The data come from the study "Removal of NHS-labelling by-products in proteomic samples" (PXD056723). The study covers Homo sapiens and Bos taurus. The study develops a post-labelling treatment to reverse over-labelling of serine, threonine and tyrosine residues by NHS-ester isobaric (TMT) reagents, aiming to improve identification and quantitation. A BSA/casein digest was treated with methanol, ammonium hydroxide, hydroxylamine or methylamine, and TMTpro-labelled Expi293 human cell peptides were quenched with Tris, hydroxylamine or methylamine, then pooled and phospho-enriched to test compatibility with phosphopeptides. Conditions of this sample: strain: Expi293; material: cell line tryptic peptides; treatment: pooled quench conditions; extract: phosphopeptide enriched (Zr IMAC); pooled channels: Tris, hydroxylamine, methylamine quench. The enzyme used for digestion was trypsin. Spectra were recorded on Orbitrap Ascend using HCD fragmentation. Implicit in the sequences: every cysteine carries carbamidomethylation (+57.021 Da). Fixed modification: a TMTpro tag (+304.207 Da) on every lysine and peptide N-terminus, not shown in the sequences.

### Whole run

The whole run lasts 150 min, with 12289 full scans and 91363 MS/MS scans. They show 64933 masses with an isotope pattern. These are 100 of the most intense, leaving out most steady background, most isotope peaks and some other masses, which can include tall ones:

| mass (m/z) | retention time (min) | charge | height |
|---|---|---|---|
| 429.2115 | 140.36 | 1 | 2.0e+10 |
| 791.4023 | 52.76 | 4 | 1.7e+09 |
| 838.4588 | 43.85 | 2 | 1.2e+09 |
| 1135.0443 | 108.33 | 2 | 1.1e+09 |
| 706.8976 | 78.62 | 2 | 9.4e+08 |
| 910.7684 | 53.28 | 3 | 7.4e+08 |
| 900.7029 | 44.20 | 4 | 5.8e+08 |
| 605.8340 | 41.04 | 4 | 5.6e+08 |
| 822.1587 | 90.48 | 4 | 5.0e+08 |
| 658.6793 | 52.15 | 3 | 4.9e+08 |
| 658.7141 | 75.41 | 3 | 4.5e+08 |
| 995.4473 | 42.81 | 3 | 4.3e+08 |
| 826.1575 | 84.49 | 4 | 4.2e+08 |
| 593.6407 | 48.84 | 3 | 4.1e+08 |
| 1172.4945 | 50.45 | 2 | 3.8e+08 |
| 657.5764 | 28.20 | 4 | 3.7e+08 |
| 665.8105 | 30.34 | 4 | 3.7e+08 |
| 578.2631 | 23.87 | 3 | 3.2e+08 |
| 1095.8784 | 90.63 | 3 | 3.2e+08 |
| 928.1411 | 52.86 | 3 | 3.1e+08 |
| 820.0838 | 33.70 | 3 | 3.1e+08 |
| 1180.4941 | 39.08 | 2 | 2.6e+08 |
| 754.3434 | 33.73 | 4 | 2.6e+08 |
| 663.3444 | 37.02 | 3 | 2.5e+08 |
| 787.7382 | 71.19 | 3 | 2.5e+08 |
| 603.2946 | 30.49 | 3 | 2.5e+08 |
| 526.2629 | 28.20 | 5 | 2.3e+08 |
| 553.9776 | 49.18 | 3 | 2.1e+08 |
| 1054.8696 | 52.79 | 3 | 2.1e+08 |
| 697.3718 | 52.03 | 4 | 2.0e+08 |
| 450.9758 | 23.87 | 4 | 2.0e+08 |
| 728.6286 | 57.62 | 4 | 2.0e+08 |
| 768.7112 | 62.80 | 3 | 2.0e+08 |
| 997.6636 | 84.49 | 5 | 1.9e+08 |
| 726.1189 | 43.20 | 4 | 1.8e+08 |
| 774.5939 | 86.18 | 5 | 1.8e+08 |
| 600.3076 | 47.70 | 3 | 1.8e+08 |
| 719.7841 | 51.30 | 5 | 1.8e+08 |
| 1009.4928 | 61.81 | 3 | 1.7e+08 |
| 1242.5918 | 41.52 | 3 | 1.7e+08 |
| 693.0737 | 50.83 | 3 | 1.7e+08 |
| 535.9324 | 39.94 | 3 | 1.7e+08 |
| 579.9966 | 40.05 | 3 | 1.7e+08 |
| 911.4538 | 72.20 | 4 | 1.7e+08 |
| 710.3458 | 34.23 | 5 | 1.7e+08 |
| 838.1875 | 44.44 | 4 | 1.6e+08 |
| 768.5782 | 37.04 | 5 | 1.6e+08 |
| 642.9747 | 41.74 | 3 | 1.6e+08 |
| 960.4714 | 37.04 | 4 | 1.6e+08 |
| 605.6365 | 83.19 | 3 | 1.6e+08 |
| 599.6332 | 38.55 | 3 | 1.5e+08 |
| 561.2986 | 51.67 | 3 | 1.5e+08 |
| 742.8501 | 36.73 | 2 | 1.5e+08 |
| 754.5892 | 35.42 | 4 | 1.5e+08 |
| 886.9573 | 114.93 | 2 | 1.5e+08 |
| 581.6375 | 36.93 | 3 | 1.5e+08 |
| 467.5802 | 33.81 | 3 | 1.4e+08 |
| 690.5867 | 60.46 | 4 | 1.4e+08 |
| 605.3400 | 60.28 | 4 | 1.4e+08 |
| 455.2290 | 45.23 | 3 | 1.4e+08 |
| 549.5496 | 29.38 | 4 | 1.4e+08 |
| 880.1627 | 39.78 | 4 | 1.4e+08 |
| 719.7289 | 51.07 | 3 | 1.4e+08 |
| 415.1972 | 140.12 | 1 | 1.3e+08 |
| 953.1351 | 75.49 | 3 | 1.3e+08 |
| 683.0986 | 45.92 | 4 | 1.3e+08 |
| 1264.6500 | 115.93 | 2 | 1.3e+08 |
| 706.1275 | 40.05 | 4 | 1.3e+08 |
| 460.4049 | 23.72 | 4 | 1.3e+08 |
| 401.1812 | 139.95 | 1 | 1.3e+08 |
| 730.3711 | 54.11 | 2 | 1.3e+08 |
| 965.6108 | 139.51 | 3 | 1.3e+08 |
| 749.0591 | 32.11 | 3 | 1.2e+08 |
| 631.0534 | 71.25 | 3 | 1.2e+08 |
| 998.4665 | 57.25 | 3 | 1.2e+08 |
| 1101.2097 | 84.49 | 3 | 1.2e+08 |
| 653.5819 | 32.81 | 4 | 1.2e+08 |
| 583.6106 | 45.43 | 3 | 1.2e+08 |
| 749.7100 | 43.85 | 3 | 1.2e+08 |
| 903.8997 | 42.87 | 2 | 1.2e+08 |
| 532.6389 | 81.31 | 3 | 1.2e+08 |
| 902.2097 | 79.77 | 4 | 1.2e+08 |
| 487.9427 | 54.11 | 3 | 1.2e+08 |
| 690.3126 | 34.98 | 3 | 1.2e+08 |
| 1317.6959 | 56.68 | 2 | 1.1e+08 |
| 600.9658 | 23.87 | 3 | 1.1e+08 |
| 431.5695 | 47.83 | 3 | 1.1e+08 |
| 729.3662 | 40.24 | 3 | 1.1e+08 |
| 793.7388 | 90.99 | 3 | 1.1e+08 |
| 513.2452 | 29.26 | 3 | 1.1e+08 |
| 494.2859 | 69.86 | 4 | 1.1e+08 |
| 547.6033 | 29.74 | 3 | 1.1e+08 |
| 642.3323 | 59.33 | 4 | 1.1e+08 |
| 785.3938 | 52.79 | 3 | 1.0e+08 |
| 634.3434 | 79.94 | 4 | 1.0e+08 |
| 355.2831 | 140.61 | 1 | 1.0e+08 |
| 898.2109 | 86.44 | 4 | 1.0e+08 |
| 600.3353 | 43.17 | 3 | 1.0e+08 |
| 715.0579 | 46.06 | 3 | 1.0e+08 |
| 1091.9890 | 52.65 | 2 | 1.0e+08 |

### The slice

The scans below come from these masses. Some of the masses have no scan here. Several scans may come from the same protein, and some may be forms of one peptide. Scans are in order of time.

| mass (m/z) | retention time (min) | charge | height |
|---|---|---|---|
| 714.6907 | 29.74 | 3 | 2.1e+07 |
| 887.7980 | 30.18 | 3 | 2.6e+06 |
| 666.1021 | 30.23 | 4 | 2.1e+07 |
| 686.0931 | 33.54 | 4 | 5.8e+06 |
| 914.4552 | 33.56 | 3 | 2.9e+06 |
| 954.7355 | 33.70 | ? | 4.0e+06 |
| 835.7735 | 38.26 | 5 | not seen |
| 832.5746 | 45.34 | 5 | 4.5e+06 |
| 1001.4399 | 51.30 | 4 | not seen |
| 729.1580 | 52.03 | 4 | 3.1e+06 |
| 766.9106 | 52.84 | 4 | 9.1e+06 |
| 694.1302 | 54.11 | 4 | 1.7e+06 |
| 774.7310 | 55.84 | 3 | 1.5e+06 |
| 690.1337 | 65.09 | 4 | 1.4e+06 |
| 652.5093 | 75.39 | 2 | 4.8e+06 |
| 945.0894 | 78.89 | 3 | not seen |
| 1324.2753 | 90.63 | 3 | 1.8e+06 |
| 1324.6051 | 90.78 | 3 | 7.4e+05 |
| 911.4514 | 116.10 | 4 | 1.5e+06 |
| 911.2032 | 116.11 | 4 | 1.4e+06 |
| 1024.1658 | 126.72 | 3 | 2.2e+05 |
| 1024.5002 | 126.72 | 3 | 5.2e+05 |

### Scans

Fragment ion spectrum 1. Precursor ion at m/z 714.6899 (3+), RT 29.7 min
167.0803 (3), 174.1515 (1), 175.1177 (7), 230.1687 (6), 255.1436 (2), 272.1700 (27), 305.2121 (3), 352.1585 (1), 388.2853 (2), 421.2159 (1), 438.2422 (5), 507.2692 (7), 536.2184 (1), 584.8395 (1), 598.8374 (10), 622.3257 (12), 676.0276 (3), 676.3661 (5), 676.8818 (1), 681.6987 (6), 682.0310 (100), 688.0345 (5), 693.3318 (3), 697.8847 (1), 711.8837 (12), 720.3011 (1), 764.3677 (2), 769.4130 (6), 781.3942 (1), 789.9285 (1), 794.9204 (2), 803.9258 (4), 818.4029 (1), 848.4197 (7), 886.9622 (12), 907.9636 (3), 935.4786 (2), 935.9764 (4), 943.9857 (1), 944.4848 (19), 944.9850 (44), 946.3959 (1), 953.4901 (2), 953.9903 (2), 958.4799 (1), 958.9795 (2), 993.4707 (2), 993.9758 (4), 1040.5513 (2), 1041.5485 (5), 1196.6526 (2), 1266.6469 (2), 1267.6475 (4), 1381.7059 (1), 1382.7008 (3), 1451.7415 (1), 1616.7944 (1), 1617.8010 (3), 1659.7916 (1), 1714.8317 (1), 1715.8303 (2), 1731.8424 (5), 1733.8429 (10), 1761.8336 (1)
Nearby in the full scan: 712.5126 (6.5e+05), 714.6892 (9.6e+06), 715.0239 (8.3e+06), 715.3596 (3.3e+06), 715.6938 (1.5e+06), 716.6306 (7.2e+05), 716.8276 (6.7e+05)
Top hit: SDGEAKPEPSPS(ph)PR
Estimated confidence: 0.99
From: DNA (cytosine-5)-methyltransferase 1 (DNMT1, P26358)
Matched peaks:
175.1177  y1 +R
272.1700  y2 +P
536.2184  y4 +PS(ph)
720.3011  y6 +PS
946.3959  y8 +PE
818.4029  y12 2+
507.2692  b2 +SD
693.3318  b4 +GE
764.3677  b5 +A
598.8374  b6 2+ +K
711.8837  b8 2+ +PE
803.9258  b10 2+ +PS
255.1436  y2-NH3
438.2422  y4-H3PO4
622.3257  y6-H3PO4
848.4197  y8-H3PO4
769.4130  y12-H3PO4 2+
794.9204  b10-H2O 2+
886.9622  b12-H3PO4 2+
682.0310  prec-H3PO4 3+
305.2121  intact tag

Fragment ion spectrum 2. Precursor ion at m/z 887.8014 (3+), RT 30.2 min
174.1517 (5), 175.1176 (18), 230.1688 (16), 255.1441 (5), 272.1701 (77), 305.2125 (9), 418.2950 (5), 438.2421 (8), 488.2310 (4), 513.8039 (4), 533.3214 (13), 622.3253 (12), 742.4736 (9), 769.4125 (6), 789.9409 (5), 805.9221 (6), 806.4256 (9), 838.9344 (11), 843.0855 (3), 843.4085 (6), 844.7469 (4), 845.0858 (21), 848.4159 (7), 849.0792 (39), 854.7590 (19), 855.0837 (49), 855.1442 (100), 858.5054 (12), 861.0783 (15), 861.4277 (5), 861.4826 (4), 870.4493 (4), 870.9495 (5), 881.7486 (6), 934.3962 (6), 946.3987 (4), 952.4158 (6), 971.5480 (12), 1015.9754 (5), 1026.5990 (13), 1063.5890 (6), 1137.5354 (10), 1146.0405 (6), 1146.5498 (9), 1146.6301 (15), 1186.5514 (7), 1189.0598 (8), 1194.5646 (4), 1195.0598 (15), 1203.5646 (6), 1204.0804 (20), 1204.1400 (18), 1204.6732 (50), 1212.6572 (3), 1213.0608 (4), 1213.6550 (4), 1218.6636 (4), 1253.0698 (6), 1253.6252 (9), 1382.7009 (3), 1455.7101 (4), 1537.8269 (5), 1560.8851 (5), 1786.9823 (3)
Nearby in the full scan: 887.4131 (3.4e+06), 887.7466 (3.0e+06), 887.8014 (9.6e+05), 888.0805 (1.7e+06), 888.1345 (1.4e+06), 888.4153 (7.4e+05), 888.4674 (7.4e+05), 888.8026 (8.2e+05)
Compared with scan 1, the neutral mass is about 519.33 Da heavier. The peaks in common include that scan's y1, y2 and y8. Shifted by that mass, divided by the ion's charge: that scan's b2 to 1026.5990 (b4 here), b4 to 1212.6572 (b6 here), b6 2+ to 858.5054 (b8 2+ here), b8 2+ to 971.5480 (b10 2+ here), b10 2+ to 1063.5890 (b12 2+ here).
Top hit: SKSDGEAKPEPSPS(ph)PR
Estimated confidence: 0.98
From: DNA (cytosine-5)-methyltransferase 1 (DNMT1, P26358)
Matched peaks:
175.1176  y1 +R
272.1701  y2 +P
946.3987  y8
1026.5990  b4
513.8039  b4 2+
1212.6572  b6 +GE
858.5054  b8 2+ +AK
971.5480  b10 2+ +PE
1063.5890  b12 2+ +PS
255.1441  y2-NH3
438.2421  y4-H3PO4
622.3253  y6-H3PO4
848.4159  y8-H3PO4
1537.8269  y12-H3PO4
769.4125  y12-H3PO4 2+
870.4493  y14-H3PO4 2+
1146.6301  b14-H3PO4 2+
855.1442  prec-H3PO4 3+
305.2125  intact tag
870.9495  y14-H3PO4 2+ isotope
1213.6550  b6 isotope

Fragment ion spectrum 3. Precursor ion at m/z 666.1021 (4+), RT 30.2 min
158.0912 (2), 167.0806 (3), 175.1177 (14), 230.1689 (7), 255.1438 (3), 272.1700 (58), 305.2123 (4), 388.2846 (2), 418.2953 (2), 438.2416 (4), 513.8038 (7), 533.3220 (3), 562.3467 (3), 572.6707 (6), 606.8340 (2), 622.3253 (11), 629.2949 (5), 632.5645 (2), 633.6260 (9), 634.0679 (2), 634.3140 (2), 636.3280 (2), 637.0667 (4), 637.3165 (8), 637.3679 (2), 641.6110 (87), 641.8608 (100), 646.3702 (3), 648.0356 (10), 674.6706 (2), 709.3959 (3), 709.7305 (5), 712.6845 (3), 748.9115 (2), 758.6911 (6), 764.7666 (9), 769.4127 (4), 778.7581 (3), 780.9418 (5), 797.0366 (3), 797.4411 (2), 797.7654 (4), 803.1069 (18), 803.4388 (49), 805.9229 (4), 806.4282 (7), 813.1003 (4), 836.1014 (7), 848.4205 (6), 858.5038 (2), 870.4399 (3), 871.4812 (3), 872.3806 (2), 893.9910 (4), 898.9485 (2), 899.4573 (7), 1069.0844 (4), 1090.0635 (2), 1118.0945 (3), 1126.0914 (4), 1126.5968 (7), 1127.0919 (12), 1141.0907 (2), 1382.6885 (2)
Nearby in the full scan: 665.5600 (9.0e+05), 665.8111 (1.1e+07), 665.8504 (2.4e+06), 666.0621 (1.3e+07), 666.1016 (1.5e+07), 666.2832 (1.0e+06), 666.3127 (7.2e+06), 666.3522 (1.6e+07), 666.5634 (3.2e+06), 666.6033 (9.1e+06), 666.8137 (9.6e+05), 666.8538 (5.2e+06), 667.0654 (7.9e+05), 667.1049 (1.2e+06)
The same neutral mass as scan 2, in a different charge state and at about the same time. Recurring here: scan 2's b4 2+, b8 2+, y1 and y2.
Top hit: SKSDGEAKPEPSPS(ph)PR
Estimated confidence: 0.90
Alternatives: SKSDGEAKPEPS(ph)PSPR [0.05]
Same sequence; the site is what is uncertain.
From: DNA (cytosine-5)-methyltransferase 1 (DNMT1, P26358)
Matched peaks (top candidate):
175.1177  y1 +R
272.1700  y2 +P
513.8038  b4 2+
606.8340  b6 2+ +GE
858.5038  b8 2+ +AK
572.6707  b8 3+
648.0356  b10 3+ +PE
709.3959  b12 3+ +PS
158.0912  y1-NH3
255.1438  y2-NH3
438.2416  y4-H3PO4
622.3253  y6-H3PO4
848.4205  y8-H3PO4
769.4127  y12-H3PO4 2+
870.4399  y14-H3PO4 2+
641.6110  prec-H3PO4 4+
305.2123  intact tag
641.8608  prec-H3PO4 4+ isotope
709.7305  b12 3+ isotope

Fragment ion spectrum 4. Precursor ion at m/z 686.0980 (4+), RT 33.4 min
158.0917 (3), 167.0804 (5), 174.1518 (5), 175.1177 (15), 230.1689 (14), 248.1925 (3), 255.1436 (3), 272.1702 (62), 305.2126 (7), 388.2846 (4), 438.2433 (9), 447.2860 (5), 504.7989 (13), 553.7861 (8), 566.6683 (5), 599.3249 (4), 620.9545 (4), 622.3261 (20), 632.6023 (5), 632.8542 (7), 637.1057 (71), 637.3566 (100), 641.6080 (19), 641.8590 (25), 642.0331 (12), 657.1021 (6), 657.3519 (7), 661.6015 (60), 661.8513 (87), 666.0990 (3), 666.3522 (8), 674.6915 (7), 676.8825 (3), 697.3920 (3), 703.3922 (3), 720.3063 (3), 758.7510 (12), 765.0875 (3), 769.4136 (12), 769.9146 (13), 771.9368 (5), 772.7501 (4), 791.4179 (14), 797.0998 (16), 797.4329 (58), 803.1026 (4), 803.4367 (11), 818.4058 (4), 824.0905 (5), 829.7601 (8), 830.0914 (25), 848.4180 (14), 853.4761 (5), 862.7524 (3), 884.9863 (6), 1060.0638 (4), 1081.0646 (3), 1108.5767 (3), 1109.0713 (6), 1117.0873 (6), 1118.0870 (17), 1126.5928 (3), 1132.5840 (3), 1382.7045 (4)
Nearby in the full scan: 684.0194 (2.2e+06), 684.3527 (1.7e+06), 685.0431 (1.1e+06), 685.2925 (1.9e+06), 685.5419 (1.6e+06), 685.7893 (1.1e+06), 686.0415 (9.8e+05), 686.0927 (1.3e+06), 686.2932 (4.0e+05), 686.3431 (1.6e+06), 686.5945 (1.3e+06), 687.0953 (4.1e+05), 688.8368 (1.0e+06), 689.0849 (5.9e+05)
Relative to scan 2, this peptide measures about 79.98 Da heavier. Shared peaks include scan 2's y1 and y2. Moved by the same mass, divided by the ion's charge: that scan's b4 2+ to 553.7861.
Top hit: S(ph)KSDGEAKPEPSPS(ph)PR
Estimated confidence: 0.60
Alternatives: SKS(ph)DGEAKPEPSPS(ph)PR [0.30]
Same sequence; the site is what is uncertain.
From: DNA (cytosine-5)-methyltransferase 1 (DNMT1, P26358)
Matched peaks (top candidate):
175.1177  y1 +R
272.1702  y2 +P
720.3063  y6
818.4058  y12 2+
553.7861  b4 2+
599.3249  b8 3+
674.6915  b10 3+ +PE
1060.0638  b11 2+ +P
158.0917  y1-NH3
255.1436  y2-NH3
438.2433  y4-H3PO4
622.3261  y6-H3PO4
848.4180  y8-H3PO4
769.4136  y12-H3PO4 2+
1126.5928  y15-H2O 2+
447.2860  b3-H3PO4 2+
504.7989  b4-H3PO4 2+
661.6015  prec-H3PO4 4+
305.2126  intact tag
661.8513  prec-H3PO4 4+ isotope
769.9146  y12-H3PO4 2+ isotope

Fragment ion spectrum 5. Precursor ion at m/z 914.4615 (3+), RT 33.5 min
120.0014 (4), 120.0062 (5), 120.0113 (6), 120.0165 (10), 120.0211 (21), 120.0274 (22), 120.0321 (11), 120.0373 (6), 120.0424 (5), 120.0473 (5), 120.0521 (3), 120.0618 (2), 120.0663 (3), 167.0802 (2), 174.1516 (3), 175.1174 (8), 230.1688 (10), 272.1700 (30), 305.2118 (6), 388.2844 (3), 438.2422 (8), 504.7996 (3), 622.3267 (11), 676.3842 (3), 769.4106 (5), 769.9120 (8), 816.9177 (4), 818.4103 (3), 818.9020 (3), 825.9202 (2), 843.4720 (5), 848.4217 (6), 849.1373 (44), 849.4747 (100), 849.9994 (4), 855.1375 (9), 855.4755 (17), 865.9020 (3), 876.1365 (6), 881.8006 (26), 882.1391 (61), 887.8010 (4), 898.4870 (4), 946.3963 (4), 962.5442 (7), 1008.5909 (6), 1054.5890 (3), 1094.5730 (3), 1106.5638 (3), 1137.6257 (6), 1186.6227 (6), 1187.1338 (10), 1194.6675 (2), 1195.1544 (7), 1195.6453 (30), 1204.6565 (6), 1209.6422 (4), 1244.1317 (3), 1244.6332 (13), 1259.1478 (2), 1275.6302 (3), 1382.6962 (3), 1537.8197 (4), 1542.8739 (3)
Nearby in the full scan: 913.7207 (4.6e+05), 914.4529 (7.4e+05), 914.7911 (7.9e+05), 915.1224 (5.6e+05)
Against scan 2, the neutral mass is about 79.98 Da heavier. Recurring here: scan 2's y1, y2 and y8. Shifted by that mass, divided by the ion's charge: scan 2's b4 to 1106.5638, b8 2+ to 898.4870.
Top hit: S(ph)KSDGEAKPEPSPS(ph)PR
Estimated confidence: 0.55
Alternatives: SKS(ph)DGEAKPEPSPS(ph)PR [0.25]; S(ph)KSDGEAKPEPS(ph)PSPR [0.05]
Same sequence; the site is what is uncertain.
From: DNA (cytosine-5)-methyltransferase 1 (DNMT1, P26358)
Matched peaks (top candidate):
175.1174  y1 +R
272.1700  y2 +P
946.3963  y8
1106.5638  b4
898.4870  b8 2+
438.2422  y4-H3PO4
622.3267  y6-H3PO4
848.4217  y8-H3PO4
676.3842  y10-H3PO4 2+
1537.8197  y12-H3PO4
769.4106  y12-H3PO4 2+
1008.5909  b4-H3PO4
504.7996  b4-H3PO4 2+
962.5442  b10-H3PO4 2+
1054.5890  b12-H3PO4 2+
1094.5730  b12-H2O 2+
1186.6227  b14-H3PO4 2+
881.8006  prec-H3PO4 3+
305.2118  intact tag
769.9120  y12-H3PO4 2+ isotope
882.1391  prec-H3PO4 3+ isotope
1187.1338  b14-H3PO4 2+ isotope

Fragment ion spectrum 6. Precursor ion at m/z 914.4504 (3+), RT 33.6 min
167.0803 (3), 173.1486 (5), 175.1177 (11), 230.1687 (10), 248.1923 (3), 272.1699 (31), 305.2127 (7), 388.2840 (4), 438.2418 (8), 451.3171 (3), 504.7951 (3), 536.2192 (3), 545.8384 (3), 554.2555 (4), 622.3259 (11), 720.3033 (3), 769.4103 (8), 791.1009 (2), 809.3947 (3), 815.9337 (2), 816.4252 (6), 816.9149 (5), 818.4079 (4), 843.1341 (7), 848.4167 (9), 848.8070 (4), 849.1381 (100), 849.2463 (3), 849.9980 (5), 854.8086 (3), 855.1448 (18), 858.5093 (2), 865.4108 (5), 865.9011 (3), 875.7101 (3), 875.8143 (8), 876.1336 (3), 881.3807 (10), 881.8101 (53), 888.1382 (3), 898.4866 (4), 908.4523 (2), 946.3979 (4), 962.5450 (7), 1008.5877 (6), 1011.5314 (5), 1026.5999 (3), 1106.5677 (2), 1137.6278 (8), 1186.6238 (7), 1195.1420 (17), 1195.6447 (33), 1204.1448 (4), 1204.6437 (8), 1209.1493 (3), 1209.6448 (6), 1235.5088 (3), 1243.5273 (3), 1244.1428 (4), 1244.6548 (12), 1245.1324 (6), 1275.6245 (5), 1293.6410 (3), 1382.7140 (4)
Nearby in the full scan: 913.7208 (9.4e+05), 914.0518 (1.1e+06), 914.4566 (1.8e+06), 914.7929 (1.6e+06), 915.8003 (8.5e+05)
Against scan 2, the neutral mass is about 79.95 Da heavier. The peaks in common include scan 2's y1, y2 and y8. Moved by the same mass, divided by the ion's charge: that scan's b4 to 1106.5677, b8 2+ to 898.4866, b10 2+ to 1011.5314.
Top hit: S(ph)KSDGEAKPEPSPS(ph)PR
Estimated confidence: 0.55
Alternatives: SKS(ph)DGEAKPEPSPS(ph)PR [0.30]
Same sequence; the site is what is uncertain.
From: DNA (cytosine-5)-methyltransferase 1 (DNMT1, P26358)
Matched peaks (top candidate):
175.1177  y1 +R
272.1699  y2 +P
536.2192  y4 +PS(ph)
720.3033  y6 +PS
946.3979  y8 +PE
818.4079  y12 2+
1106.5677  b4
898.4866  b8 2+
1011.5314  b10 2+ +PE
438.2418  y4-H3PO4
622.3259  y6-H3PO4
848.4167  y8-H3PO4
769.4103  y12-H3PO4 2+
809.3947  y12-H2O 2+
1008.5877  b4-H3PO4
504.7951  b4-H3PO4 2+
962.5450  b10-H3PO4 2+
908.4523  prec-H2O 3+
305.2127  intact tag

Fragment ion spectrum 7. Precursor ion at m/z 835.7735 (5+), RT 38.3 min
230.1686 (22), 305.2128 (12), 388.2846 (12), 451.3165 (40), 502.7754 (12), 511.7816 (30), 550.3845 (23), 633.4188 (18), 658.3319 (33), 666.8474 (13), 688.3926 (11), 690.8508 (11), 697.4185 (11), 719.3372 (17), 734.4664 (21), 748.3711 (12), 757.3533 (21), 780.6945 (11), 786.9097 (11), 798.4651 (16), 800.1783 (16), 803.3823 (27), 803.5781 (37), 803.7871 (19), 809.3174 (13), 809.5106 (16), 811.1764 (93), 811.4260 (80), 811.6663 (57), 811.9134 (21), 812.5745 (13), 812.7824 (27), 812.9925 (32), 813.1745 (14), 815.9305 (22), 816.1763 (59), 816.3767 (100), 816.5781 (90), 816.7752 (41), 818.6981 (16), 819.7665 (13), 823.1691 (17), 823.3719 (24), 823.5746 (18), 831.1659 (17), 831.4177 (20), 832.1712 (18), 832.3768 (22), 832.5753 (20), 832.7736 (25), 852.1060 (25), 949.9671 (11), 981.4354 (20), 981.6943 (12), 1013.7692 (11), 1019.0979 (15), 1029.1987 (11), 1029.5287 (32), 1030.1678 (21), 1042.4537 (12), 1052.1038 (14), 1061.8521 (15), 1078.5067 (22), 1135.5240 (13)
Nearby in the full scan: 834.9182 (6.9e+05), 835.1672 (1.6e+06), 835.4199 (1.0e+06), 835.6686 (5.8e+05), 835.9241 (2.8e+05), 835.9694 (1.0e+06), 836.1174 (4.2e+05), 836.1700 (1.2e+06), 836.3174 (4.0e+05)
Top hit: RHEEQQRELEEEEENSDEDELDS(ph)HTM(ox)VK
Estimated confidence: 0.75
Alternatives: RHEEQQRELEEEEENS(ph)DEDELDSHTM(ox)VK [0.15]
Same sequence; the site is what is uncertain.
From: Serine/threonine-protein kinase 3 (STK3, Q13188)
Matched peaks (top candidate):
451.3165  y1 +K
550.3845  y2 +V
697.4185  y3 +M(ox)
798.4651  y4 +T
1078.5067  b14 2+
719.3372  b14 3+
1135.5240  b15 2+ +N
757.3533  b15 3+
633.4188  y3-CH4SO
734.4664  y4-CH4SO
502.7754  y6-H3PO4 2+
803.3823  y11-H3PO4 2+
690.8508  b8-NH3 2+
811.9134  b10-NH3 2+
816.1763  prec-H3PO4 5+
832.1712  prec-H2O 5+
305.2128  intact tag
816.3767  prec-H3PO4 5+ isotope
816.5781  prec-H3PO4 5+ 2nd isotope
816.7752  prec-H3PO4 5+ 3rd isotope
832.3768  prec-H2O 5+ isotope
832.5753  prec-H2O 5+ 2nd isotope
832.7736  prec-H2O 5+ 3rd isotope

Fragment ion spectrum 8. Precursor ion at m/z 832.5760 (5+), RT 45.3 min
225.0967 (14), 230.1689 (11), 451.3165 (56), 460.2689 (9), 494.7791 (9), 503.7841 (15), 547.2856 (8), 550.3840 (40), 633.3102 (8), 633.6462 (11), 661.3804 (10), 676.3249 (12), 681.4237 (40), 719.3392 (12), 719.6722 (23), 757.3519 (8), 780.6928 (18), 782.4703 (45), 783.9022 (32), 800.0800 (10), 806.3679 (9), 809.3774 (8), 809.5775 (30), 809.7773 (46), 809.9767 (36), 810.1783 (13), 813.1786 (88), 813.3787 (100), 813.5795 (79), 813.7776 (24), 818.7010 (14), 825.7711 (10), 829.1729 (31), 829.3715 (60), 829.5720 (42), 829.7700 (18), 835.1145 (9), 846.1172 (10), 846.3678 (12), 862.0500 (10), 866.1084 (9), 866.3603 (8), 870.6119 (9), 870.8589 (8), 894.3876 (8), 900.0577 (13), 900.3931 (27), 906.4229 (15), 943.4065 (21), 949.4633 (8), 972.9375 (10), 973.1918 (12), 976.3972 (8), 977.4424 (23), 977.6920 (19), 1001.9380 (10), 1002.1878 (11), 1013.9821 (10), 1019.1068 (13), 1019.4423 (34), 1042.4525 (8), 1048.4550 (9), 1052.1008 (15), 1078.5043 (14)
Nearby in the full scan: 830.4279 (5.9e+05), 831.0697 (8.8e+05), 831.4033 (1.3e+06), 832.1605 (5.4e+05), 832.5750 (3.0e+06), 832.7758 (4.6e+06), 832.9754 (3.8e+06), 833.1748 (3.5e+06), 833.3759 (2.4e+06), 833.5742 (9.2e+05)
Top hit: RHEEQQRELEEEEENS(ph)DEDELDSHTMVK
Estimated confidence: 0.50
Alternatives: RHEEQQRELEEEEENSDEDELDS(ph)HTMVK [0.40]
Same sequence; the site is what is uncertain.
From: Serine/threonine-protein kinase 3 (STK3, Q13188)
Matched peaks (top candidate):
451.3165  y1 +K
550.3840  y2 +V
681.4237  y3 +M
782.4703  y4 +T
460.2689  y5 2+ +H
503.7841  y6 2+ +S
547.2856  b10 3+
949.4633  b12 2+ +EE
633.3102  b12 3+
1013.9821  b13 2+ +E
676.3249  b13 3+
1078.5043  b14 2+ +E
719.3392  b14 3+
757.3519  b15 3+ +N
494.7791  y6-H2O 2+
829.1729  prec-NH3 5+
633.6462  b12 3+ isotope
719.6722  b14 3+ isotope
829.3715  prec-NH3 5+ isotope
829.5720  prec-NH3 5+ 2nd isotope
829.7700  prec-NH3 5+ 3rd isotope

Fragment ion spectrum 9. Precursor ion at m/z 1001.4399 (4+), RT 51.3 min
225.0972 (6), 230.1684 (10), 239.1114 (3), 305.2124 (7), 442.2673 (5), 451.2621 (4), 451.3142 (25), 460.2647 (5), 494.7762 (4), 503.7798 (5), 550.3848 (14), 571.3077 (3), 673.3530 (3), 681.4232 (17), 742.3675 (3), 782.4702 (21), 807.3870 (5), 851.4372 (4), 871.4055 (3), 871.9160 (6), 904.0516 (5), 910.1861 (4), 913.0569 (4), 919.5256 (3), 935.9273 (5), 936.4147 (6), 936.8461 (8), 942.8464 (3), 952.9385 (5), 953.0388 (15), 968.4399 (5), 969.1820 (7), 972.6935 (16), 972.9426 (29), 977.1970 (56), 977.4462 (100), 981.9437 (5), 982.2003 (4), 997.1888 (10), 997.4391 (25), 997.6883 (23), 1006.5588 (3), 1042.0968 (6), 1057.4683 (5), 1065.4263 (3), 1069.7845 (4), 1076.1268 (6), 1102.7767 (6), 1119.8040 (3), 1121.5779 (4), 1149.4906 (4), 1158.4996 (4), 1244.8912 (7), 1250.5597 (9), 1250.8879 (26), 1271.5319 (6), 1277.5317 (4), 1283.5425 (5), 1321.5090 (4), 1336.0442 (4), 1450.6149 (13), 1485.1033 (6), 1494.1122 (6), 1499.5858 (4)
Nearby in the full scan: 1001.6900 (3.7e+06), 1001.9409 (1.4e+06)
Top hit: HEEQQRELEEEEENS(ph)DEDELDSHTMVK
Estimated confidence: 0.99
From: Serine/threonine-protein kinase 3 (STK3, Q13188)
Matched peaks:
451.3142  y1 +K
550.3848  y2 +V
681.4232  y3 +M
782.4702  y4 +T
919.5256  y5 +H
460.2647  y5 2+
1006.5588  y6 +S
503.7798  y6 2+
1121.5779  y7 +D
442.2673  b1 +H
571.3077  b2 +E
742.3675  b9 2+
871.4055  b11 2+ +EE
935.9273  b12 2+ +E
1057.4683  b14 2+ +EN
451.2621  y5-H2O 2+
494.7762  y6-H2O 2+
673.3530  y9-H2O 2+
1149.4906  b16-H3PO4 2+
1271.5319  b18-H3PO4 2+
1336.0442  b19-H3PO4 2+
305.2124  intact tag

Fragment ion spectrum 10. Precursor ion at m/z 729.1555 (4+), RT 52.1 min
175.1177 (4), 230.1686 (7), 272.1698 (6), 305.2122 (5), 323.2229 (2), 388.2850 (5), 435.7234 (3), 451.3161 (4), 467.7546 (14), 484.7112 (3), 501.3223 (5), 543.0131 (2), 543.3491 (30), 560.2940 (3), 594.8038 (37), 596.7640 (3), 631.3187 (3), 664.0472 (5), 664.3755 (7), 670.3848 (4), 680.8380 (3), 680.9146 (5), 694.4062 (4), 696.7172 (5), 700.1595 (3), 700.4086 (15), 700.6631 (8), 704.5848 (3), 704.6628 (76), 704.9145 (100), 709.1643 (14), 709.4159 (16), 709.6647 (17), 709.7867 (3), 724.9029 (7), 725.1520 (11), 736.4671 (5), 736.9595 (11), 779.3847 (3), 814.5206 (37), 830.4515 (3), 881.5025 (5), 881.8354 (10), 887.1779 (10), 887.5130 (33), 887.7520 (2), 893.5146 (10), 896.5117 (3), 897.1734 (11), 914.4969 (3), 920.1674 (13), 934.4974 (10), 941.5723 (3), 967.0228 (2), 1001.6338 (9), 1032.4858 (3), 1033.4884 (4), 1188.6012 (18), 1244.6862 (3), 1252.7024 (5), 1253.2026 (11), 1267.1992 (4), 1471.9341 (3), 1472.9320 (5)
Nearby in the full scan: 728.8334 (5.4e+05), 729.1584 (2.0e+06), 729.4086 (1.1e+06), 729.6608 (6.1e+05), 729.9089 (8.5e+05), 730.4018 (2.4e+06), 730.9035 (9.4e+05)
Top hit: RVGMADANS(ph)PPKPLSKPR
Estimated confidence: 0.90
From: DNA (cytosine-5)-methyltransferase 1 (DNMT1, P26358)
Matched peaks:
175.1177  y1 +R
272.1698  y2 +P
1001.6338  y6
501.3223  y6 2+
814.5206  y9 2+ +PPK
543.3491  y9 3+
934.4974  b6
467.7546  b6 2+
560.2940  b8 2+ +AN
941.5723  y12-H3PO4 2+
1188.6012  b9-H3PO4
594.8038  b9-H3PO4 2+
704.6628  prec-H3PO4 4+
724.9029  prec-NH3 4+
305.2122  intact tag
704.9145  prec-H3PO4 4+ isotope
725.1520  prec-NH3 4+ isotope

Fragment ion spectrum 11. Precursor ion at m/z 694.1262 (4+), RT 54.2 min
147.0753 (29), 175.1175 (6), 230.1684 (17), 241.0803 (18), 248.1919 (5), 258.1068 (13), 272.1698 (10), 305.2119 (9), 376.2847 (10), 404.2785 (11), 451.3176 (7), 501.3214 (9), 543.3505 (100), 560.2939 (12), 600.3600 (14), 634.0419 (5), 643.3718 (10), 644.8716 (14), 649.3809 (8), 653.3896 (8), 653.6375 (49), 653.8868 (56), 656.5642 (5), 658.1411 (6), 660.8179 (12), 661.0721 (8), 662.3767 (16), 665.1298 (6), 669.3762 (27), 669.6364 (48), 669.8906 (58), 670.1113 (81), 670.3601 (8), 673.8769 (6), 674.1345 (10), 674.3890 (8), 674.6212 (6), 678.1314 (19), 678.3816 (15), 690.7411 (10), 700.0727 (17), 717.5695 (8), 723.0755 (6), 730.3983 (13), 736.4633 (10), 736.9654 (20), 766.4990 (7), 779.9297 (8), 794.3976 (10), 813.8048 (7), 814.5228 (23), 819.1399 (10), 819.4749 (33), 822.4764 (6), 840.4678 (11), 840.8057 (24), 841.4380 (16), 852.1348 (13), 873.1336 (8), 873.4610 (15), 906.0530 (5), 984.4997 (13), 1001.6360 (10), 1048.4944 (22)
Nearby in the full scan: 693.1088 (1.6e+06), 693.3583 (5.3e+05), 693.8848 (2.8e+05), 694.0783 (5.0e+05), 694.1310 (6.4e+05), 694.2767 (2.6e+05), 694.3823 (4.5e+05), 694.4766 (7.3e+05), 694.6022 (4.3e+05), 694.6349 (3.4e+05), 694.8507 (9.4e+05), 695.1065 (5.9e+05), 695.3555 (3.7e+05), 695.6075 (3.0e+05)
Against scan 10, the neutral mass is about 140.12 Da lighter. Recurring here: scan 10's y1, y2, y6, y6 2+, y9 2+ and y9 3+. Shifted by that mass: scan 10's b6 to 794.3976 (b5 here).
Top hit: VGM(ox)ADANS(ph)PPKPLSKPR
Estimated confidence: 0.90
From: DNA (cytosine-5)-methyltransferase 1 (DNMT1, P26358)
Matched peaks:
175.1175  y1 +R
272.1698  y2 +P
1001.6360  y6
501.3214  y6 2+
814.5228  y9 2+ +PPK
543.3505  y9 3+
404.2785  b1 +V
794.3976  b5
906.0530  y11-H3PO4 2+
730.3983  b5-CH4SO
1048.4944  b8-H3PO4
376.2847  a1
669.6364  prec-H3PO4 4+
678.1314  prec-CH4SO 4+
258.1068  internal ADA
305.2119  intact tag
669.8906  prec-H3PO4 4+ isotope
678.3816  prec-CH4SO 4+ isotope

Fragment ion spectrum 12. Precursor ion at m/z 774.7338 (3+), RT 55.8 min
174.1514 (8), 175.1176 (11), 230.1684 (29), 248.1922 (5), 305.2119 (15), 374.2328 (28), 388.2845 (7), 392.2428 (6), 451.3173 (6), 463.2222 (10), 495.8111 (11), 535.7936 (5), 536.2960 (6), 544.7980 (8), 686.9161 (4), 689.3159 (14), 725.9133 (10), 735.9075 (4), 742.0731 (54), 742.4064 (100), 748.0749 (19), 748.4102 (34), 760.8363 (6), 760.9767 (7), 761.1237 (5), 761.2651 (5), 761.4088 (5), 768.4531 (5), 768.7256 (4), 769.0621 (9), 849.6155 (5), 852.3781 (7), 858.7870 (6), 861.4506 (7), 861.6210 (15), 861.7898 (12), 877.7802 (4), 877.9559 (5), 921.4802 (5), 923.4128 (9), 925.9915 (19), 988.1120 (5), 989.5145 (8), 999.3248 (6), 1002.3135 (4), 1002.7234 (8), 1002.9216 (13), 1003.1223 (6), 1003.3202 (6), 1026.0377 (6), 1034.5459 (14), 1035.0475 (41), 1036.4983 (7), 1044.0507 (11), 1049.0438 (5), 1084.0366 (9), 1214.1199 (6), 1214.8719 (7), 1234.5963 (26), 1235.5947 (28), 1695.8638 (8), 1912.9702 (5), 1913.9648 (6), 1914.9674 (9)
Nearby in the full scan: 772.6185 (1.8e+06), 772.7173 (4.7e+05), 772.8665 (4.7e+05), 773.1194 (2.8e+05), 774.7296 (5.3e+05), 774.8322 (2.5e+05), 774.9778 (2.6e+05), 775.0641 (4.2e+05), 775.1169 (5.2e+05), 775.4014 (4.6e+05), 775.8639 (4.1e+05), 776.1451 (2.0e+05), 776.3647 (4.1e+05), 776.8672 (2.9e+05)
Top hit: S(ph)PSKPTLAYPESNSR
Estimated confidence: 0.90
Alternatives: SPS(ph)KPTLAYPESNSR [0.10]
Same sequence; the site is what is uncertain.
From: Centrosomal protein of 57 kDa (CEP57, Q86XR8)
Matched peaks (top candidate):
175.1176  y1 +R
463.2222  y4 +SNS
689.3159  y6 +PE
852.3781  y7 +Y
923.4128  y8 +A
1036.4983  y9 +L
1234.5963  y11 +PT
925.9915  y14 2+ +PSK
544.7980  b4 2+
735.9075  b8 2+
495.8111  b4-H3PO4 2+
535.7936  b4-H2O 2+
686.9161  b8-H3PO4 2+
768.4531  b9-H3PO4 2+
921.4802  b11-H2O 2+
742.0731  prec-H3PO4 3+
768.7256  prec-H2O 3+
769.0621  prec-NH3 3+
305.2119  intact tag
536.2960  b4-H2O 2+ isotope
742.4064  prec-H3PO4 3+ isotope
1235.5947  y11 isotope

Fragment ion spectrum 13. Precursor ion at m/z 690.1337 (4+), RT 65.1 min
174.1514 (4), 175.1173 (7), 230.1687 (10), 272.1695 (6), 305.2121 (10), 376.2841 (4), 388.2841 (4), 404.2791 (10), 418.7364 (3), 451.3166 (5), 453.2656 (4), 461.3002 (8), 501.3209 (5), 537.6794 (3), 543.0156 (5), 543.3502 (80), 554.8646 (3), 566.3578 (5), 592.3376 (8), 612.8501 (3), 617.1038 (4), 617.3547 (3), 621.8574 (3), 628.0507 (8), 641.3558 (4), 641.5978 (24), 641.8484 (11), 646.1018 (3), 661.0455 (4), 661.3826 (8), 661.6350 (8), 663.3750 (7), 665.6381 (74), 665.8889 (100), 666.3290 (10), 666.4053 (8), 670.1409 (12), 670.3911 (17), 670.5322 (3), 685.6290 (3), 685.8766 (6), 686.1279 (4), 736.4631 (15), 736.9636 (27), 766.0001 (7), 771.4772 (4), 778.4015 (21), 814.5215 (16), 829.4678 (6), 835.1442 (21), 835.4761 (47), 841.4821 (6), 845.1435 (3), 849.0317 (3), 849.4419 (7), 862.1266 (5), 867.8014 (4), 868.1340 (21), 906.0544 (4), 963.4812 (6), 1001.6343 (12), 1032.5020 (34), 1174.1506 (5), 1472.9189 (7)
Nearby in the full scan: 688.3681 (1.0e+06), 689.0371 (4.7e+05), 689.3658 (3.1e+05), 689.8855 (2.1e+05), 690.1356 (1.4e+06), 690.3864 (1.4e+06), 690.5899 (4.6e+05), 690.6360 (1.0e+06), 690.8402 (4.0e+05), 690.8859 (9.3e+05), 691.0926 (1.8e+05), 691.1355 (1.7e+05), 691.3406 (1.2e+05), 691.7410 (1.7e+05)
Relative to scan 11, this peptide measures about 15.97 Da lighter. Recurring here: scan 11's b1, y1, y2, y6, y6 2+, y9 2+ and y9 3+.
Top hit: VGMADANS(ph)PPKPLSKPR
Estimated confidence: 0.99
From: DNA (cytosine-5)-methyltransferase 1 (DNMT1, P26358)
Matched peaks:
175.1173  y1 +R
272.1695  y2 +P
1001.6343  y6
501.3209  y6 2+
766.0001  y8 2+ +PK
814.5215  y9 2+ +P
543.3502  y9 3+
404.2791  b1 +V
461.3002  b2 +G
592.3376  b3 +M
663.3750  b4 +A
778.4015  b5 +D
849.4419  b6 +A
963.4812  b7 +N
849.0317  y10-H3PO4 2+
906.0544  y11-H3PO4 2+
1032.5020  b8-H3PO4
376.2841  a1
665.6381  prec-H3PO4 4+
685.6290  prec-H2O 4+
685.8766  prec-NH3 4+
305.2121  intact tag
665.8889  prec-H3PO4 4+ isotope
686.1279  prec-NH3 4+ isotope

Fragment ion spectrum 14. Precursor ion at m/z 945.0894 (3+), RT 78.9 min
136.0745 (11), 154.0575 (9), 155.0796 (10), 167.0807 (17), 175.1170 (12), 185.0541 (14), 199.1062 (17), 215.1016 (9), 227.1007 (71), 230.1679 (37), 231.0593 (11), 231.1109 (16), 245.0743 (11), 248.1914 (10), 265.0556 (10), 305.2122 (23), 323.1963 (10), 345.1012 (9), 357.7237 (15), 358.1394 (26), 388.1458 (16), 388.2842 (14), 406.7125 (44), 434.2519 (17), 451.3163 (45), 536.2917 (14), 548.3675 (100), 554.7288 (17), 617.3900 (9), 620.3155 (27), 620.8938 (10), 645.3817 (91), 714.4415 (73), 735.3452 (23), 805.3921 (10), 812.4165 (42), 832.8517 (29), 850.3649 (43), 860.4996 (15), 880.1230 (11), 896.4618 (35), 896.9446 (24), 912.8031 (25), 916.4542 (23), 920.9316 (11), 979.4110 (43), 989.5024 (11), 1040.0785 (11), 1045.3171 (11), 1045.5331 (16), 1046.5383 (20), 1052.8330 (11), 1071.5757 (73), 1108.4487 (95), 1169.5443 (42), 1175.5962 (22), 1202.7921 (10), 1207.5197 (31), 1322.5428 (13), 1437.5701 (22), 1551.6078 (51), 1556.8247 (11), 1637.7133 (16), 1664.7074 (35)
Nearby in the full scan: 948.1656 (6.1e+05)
Top hit: EADDDEEVDDNIPEMPS(ph)PK
Estimated confidence: 0.99
From: DNA (cytosine-5)-methyltransferase 1 (DNMT1, P26358)
Matched peaks:
451.3163  y1 +K
548.3675  y2 +P
812.4165  y4 +PS(ph)
406.7125  y4 2+
1169.5443  y7 +PEM
434.2519  b1 +E
620.3155  b3 +AD
735.3452  b4 +D
850.3649  b5 +D
979.4110  b6 +E
1108.4487  b7 +E
1207.5197  b8 +V
1322.5428  b9 +D
1437.5701  b10 +D
1551.6078  b11 +N
1664.7074  b12 +I
617.3900  y3-H3PO4
714.4415  y4-H3PO4
357.7237  y4-H3PO4 2+
1071.5757  y7-H3PO4
536.2917  y7-H3PO4 2+
199.1062  internal PE-CO
215.1016  internal VD
227.1007  internal PE
231.0593  internal DD
245.0743  internal DE
265.0556  internal PS(ph)
345.1012  internal DDN
358.1394  internal PEM
305.2122  intact tag

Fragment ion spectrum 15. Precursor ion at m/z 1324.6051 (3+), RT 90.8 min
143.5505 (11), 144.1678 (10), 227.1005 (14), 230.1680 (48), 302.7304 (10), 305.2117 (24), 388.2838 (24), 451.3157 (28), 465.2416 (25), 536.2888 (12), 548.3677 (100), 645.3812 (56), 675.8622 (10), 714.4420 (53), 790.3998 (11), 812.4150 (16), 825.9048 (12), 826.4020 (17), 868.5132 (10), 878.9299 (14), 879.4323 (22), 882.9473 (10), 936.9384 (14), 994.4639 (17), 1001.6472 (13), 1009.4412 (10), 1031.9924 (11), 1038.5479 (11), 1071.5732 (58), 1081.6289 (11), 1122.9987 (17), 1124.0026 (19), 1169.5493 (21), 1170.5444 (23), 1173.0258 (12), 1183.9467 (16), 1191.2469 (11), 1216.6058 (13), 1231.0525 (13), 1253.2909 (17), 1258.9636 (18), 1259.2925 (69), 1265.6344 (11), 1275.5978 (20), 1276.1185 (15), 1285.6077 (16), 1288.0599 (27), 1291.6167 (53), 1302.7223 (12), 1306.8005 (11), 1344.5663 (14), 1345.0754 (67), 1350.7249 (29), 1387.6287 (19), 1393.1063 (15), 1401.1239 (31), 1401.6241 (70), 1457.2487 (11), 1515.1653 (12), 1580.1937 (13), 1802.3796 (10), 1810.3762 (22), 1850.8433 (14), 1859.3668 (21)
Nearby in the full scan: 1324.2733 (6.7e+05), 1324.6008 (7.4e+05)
Top hit: CPNMAMKEADDDEEVDDNIPEMPS(ph)PK selected as M+2
Estimated confidence: 0.70
Alternatives: CPNMAMKEADDDEEVDDN(deam)IPEMPS(ph)PK selected as M+1 [0.15]; CPN(deam)MAMKEADDDEEVDDNIPEMPS(ph)PK selected as M+1 [0.05]
The 1 Da shift has two readings: isotope or deamidation.
From: DNA (cytosine-5)-methyltransferase 1 (DNMT1, P26358)
Matched peaks (top candidate):
451.3157  y1 +K
548.3677  y2 +P
812.4150  y4 +PS(ph)
1169.5493  y7 +PEM
465.2416  b1 +C
1009.4412  b6
878.9299  b10 2+
1122.9987  b14 2+
1344.5663  b18 2+
1401.1239  b19 2+ +I
714.4420  y4-H3PO4
1071.5732  y7-H3PO4
536.2888  y7-H3PO4 2+
305.2117  intact tag
879.4323  b10 2+ isotope
1170.5444  y7 isotope
1345.0754  b18 2+ isotope
1401.6241  b19 2+ isotope

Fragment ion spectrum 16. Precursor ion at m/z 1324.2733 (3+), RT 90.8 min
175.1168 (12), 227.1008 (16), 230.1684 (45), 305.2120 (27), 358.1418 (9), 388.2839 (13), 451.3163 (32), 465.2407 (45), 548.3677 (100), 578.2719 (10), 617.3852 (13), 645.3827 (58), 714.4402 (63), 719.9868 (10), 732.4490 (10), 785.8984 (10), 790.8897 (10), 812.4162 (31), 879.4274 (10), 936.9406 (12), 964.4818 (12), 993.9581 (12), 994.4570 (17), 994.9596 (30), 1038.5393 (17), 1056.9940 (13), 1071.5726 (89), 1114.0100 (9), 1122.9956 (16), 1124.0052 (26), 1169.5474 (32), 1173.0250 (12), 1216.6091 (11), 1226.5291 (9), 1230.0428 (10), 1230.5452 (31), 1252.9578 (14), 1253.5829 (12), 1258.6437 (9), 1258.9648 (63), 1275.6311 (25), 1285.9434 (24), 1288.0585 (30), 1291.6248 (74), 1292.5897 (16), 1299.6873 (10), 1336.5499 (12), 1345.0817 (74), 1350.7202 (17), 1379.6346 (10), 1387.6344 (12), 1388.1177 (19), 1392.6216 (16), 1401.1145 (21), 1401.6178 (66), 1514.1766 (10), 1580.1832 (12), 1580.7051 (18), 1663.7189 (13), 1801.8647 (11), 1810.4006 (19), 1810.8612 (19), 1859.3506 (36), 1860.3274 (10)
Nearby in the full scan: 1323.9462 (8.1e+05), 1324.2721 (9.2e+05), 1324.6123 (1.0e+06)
Relative to scan 14, this peptide measures about 1137.55 Da heavier. The peaks in common include scan 14's y1, y2, y4 and y7.
Top hit: CPNMAMKEADDDEEVDDN(deam)IPEMPS(ph)PK
Estimated confidence: 0.60
Alternatives: CPNMAMKEADDDEEVDDNIPEMPS(ph)PK selected as M+1 [0.25]
The 1 Da shift has two readings: isotope or deamidation.
From: DNA (cytosine-5)-methyltransferase 1 (DNMT1, P26358)
Matched peaks (top candidate):
451.3163  y1 +K
548.3677  y2 +P
812.4162  y4 +PS(ph)
1169.5474  y7 +PEM
465.2407  b1 +C
785.8984  b8 2+
993.9581  b12 2+
1122.9956  b14 2+ +EE
1230.0428  b16 2+ +VD
1345.0817  b18 2+ +DN(deam)
1401.6178  b19 2+ +I
1580.1832  b22 2+ +PEM
617.3852  y3-H3PO4
714.4402  y4-H3PO4
1071.5726  y7-H3PO4
1299.6873  y9-H3PO4
879.4274  y13-H3PO4 2+
1336.5499  b18-NH3 2+
227.1008  internal PE
358.1418  internal PEM
305.2120  intact tag
994.4570  b12 2+ isotope
994.9596  b12 2+ 2nd isotope

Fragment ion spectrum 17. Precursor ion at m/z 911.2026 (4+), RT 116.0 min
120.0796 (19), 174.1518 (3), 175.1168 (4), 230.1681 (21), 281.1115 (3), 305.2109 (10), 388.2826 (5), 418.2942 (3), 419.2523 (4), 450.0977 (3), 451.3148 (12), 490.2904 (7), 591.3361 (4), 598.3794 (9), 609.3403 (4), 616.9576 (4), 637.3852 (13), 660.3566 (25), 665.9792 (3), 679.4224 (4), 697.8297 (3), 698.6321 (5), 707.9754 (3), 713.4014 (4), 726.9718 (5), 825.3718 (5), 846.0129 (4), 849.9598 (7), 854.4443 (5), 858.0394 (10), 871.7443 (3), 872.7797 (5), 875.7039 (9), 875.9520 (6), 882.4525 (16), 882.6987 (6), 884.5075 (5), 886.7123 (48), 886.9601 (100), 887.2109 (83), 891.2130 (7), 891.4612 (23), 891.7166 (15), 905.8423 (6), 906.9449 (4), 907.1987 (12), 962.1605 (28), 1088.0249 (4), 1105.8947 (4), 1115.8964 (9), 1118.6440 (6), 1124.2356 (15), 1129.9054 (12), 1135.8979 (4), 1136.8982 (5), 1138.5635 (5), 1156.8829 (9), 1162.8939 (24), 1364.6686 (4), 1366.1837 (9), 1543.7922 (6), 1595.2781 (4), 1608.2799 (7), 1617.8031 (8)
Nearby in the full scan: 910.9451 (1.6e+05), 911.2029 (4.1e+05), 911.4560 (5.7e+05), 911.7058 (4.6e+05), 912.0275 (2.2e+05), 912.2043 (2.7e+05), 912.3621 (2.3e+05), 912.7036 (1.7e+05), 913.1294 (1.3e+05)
Top hit: NATS(ph)PQVQRPSFMDYFDKQDFK
Estimated confidence: 0.90
From: Serine/threonine-protein kinase 3 (STK3, Q13188)
Matched peaks:
451.3148  y1 +K
598.3794  y2 +F
713.4014  y3 +D
637.3852  y5 2+ +KQ
849.9598  y8 2+ +YFD
1138.5635  y13 2+
962.1605  y18 3+
419.2523  b1 +N
490.2904  b2 +A
591.3361  b3 +T
660.3566  b4-H3PO4
886.7123  prec-H3PO4 4+
906.9449  prec-NH3 4+
609.3403  internal PQVQR
120.0796  immonium F
305.2109  intact tag
886.9601  prec-H3PO4 4+ isotope
887.2109  prec-H3PO4 4+ 2nd isotope
907.1987  prec-NH3 4+ isotope

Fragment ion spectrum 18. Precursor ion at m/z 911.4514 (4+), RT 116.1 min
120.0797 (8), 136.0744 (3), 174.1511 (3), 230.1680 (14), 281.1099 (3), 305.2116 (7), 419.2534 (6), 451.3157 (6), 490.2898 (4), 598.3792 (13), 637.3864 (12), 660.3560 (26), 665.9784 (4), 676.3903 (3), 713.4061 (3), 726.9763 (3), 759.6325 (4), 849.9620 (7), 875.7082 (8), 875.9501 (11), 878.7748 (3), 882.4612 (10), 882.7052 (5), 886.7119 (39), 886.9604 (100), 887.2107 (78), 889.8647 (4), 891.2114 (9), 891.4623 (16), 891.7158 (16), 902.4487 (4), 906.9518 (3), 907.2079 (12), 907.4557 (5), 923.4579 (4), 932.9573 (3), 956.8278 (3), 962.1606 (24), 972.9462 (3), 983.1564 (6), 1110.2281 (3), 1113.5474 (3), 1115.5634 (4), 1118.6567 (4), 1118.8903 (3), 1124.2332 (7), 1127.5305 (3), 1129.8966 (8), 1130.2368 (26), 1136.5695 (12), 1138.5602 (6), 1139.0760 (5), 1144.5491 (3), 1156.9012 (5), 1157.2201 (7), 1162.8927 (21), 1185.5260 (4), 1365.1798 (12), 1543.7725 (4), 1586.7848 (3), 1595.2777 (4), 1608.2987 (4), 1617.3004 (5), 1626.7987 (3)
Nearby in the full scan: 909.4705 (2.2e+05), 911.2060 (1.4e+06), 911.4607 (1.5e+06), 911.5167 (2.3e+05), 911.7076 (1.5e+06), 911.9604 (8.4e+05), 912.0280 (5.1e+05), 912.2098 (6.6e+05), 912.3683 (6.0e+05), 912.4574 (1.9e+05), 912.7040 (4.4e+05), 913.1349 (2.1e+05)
Top hit: NATS(ph)PQVQRPSFMDYFDKQDFK selected as M+1
Estimated confidence: 0.75
Alternatives: NAT(ph)SPQVQRPSFMDYFDKQDFK selected as M+1 [0.10]
Same sequence; the site is what is uncertain.
From: Serine/threonine-protein kinase 3 (STK3, Q13188)
Matched peaks (top candidate):
451.3157  y1 +K
598.3792  y2 +F
713.4061  y3 +D
637.3864  y5 2+ +KQ
849.9620  y8 2+ +YFD
1138.5602  y13 2+
962.1606  y18 3+
419.2534  b1 +N
490.2898  b2 +A
660.3560  b4-H3PO4
923.4579  b14-H3PO4 2+
886.7119  prec-H3PO4 4+
906.9518  prec-NH3 4+
676.3903  internal DKQ
120.0797  immonium F
136.0744  immonium Y
305.2116  intact tag
886.9604  prec-H3PO4 4+ isotope
887.2107  prec-H3PO4 4+ 2nd isotope
907.2079  prec-NH3 4+ isotope
907.4557  prec-NH3 4+ 2nd isotope

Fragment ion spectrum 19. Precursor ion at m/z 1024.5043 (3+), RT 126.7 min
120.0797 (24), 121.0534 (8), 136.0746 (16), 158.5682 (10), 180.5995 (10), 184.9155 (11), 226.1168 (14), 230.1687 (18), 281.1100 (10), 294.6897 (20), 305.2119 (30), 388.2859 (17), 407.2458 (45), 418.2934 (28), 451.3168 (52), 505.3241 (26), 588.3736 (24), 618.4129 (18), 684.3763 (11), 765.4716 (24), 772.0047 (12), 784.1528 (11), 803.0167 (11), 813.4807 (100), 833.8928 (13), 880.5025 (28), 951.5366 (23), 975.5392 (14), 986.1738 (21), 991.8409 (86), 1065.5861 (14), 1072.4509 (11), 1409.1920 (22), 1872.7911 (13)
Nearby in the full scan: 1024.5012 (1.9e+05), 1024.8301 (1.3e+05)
Top hit: LSIFDANES(ph)GFESYEALPQHK selected as M+1
Estimated confidence: 0.50
Alternatives: LSIFDANESGFES(ph)YEALPQHK selected as M+1 [0.35]; LSIFDANESGFESY(ph)EALPQHK selected as M+1 [0.15]
Same sequence; the site is what is uncertain.
From: DNA (cytosine-5)-methyltransferase 1 (DNMT1, P26358)
Matched peaks (top candidate):
451.3168  y1 +K
588.3736  y2 +H
294.6897  y2 2+
813.4807  y4 +PQ
407.2458  y4 2+
418.2934  b1 +L
505.3241  b2 +S
618.4129  b3 +I
765.4716  b4 +F
880.5025  b5 +D
951.5366  b6 +A
1065.5861  b7 +N
226.1168  internal PQ
120.0797  immonium F
136.0746  immonium Y
305.2119  intact tag

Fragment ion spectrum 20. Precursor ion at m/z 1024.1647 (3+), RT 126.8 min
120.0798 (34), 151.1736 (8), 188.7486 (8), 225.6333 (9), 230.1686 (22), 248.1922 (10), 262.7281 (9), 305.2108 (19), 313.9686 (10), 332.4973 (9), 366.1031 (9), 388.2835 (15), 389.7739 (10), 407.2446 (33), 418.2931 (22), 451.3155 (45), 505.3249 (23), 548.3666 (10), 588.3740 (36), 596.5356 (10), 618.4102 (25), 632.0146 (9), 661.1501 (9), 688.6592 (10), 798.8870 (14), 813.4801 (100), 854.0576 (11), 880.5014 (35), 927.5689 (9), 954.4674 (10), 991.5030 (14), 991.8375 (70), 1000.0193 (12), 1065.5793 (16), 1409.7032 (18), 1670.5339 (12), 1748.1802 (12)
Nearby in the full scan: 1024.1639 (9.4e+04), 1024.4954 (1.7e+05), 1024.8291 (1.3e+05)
Top hit: LSIFDANES(ph)GFESYEALPQHK
Estimated confidence: 0.65
Alternatives: LSIFDANESGFES(ph)YEALPQHK [0.25]
Same sequence; the site is what is uncertain.
From: DNA (cytosine-5)-methyltransferase 1 (DNMT1, P26358)
Matched peaks (top candidate):
451.3155  y1 +K
588.3740  y2 +H
813.4801  y4 +PQ
407.2446  y4 2+
418.2931  b1 +L
505.3249  b2 +S
618.4102  b3 +I
880.5014  b5 +FD
1065.5793  b7 +AN
954.4674  y14-H3PO4 2+
991.5030  prec-H3PO4 3+
120.0798  immonium F
305.2108  intact tag

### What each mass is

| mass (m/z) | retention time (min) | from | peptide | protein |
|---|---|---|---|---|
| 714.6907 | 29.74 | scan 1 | SDGEAKPEPSPS(ph)PR | DNMT1 |
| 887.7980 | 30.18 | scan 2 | SKSDGEAKPEPSPS(ph)PR | DNMT1 |
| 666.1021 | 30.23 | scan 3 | SKSDGEAKPEPSPS(ph)PR (site uncertain) | DNMT1 |
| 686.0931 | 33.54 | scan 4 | S(ph)KSDGEAKPEPSPS(ph)PR (site uncertain) | DNMT1 |
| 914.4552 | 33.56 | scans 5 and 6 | S(ph)KSDGEAKPEPSPS(ph)PR (site uncertain) | DNMT1 |
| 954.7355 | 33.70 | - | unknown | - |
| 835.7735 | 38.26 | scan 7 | RHEEQQRELEEEEENSDEDELDS(ph)HTM(ox)VK (site uncertain) | STK3 |
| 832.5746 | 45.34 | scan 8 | RHEEQQRELEEEEENS(ph)DEDELDSHTMVK (site uncertain) | STK3 |
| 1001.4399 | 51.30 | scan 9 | HEEQQRELEEEEENS(ph)DEDELDSHTMVK | STK3 |
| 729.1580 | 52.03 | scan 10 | RVGMADANS(ph)PPKPLSKPR | DNMT1 |
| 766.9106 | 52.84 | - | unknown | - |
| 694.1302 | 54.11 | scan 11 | VGM(ox)ADANS(ph)PPKPLSKPR | DNMT1 |
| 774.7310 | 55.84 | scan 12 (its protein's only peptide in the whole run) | S(ph)PSKPTLAYPESNSR (site uncertain) | CEP57 (rests on one peptide) |
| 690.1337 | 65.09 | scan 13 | VGMADANS(ph)PPKPLSKPR | DNMT1 |
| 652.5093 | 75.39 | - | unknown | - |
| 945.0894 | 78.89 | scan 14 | EADDDEEVDDNIPEMPS(ph)PK | DNMT1 |
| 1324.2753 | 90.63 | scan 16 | CPNMAMKEADDDEEVDDN(deam)IPEMPS(ph)PK (uncertain) | DNMT1 |
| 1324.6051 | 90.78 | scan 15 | CPNMAMKEADDDEEVDDNIPEMPS(ph)PK selected as M+2 (uncertain) | DNMT1 |
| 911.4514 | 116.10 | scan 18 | NATS(ph)PQVQRPSFMDYFDKQDFK selected as M+1 (site uncertain) | STK3 |
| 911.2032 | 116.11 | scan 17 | NATS(ph)PQVQRPSFMDYFDKQDFK | STK3 |
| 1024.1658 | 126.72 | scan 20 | LSIFDANES(ph)GFESYEALPQHK (site uncertain) | DNMT1 |
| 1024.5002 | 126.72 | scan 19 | LSIFDANES(ph)GFESYEALPQHK selected as M+1 (site uncertain) | DNMT1 |

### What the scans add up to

- Scans 1, 2, 3, 4, 5, 6, 10, 11, 13, 14, 15, 16, 19 and 20: 7 peptides of DNA (cytosine-5)-methyltransferase 1 (DNMT1, P26358). These scans cover residues 119-136, 141-156, 386-406 and 691-716 of its 1616 residues.
- Scans 7, 8, 9, 17 and 18: 3 peptides of Serine/threonine-protein kinase 3 (STK3, Q13188). These scans cover residues 301-328 and 382-403 of its 491 residues.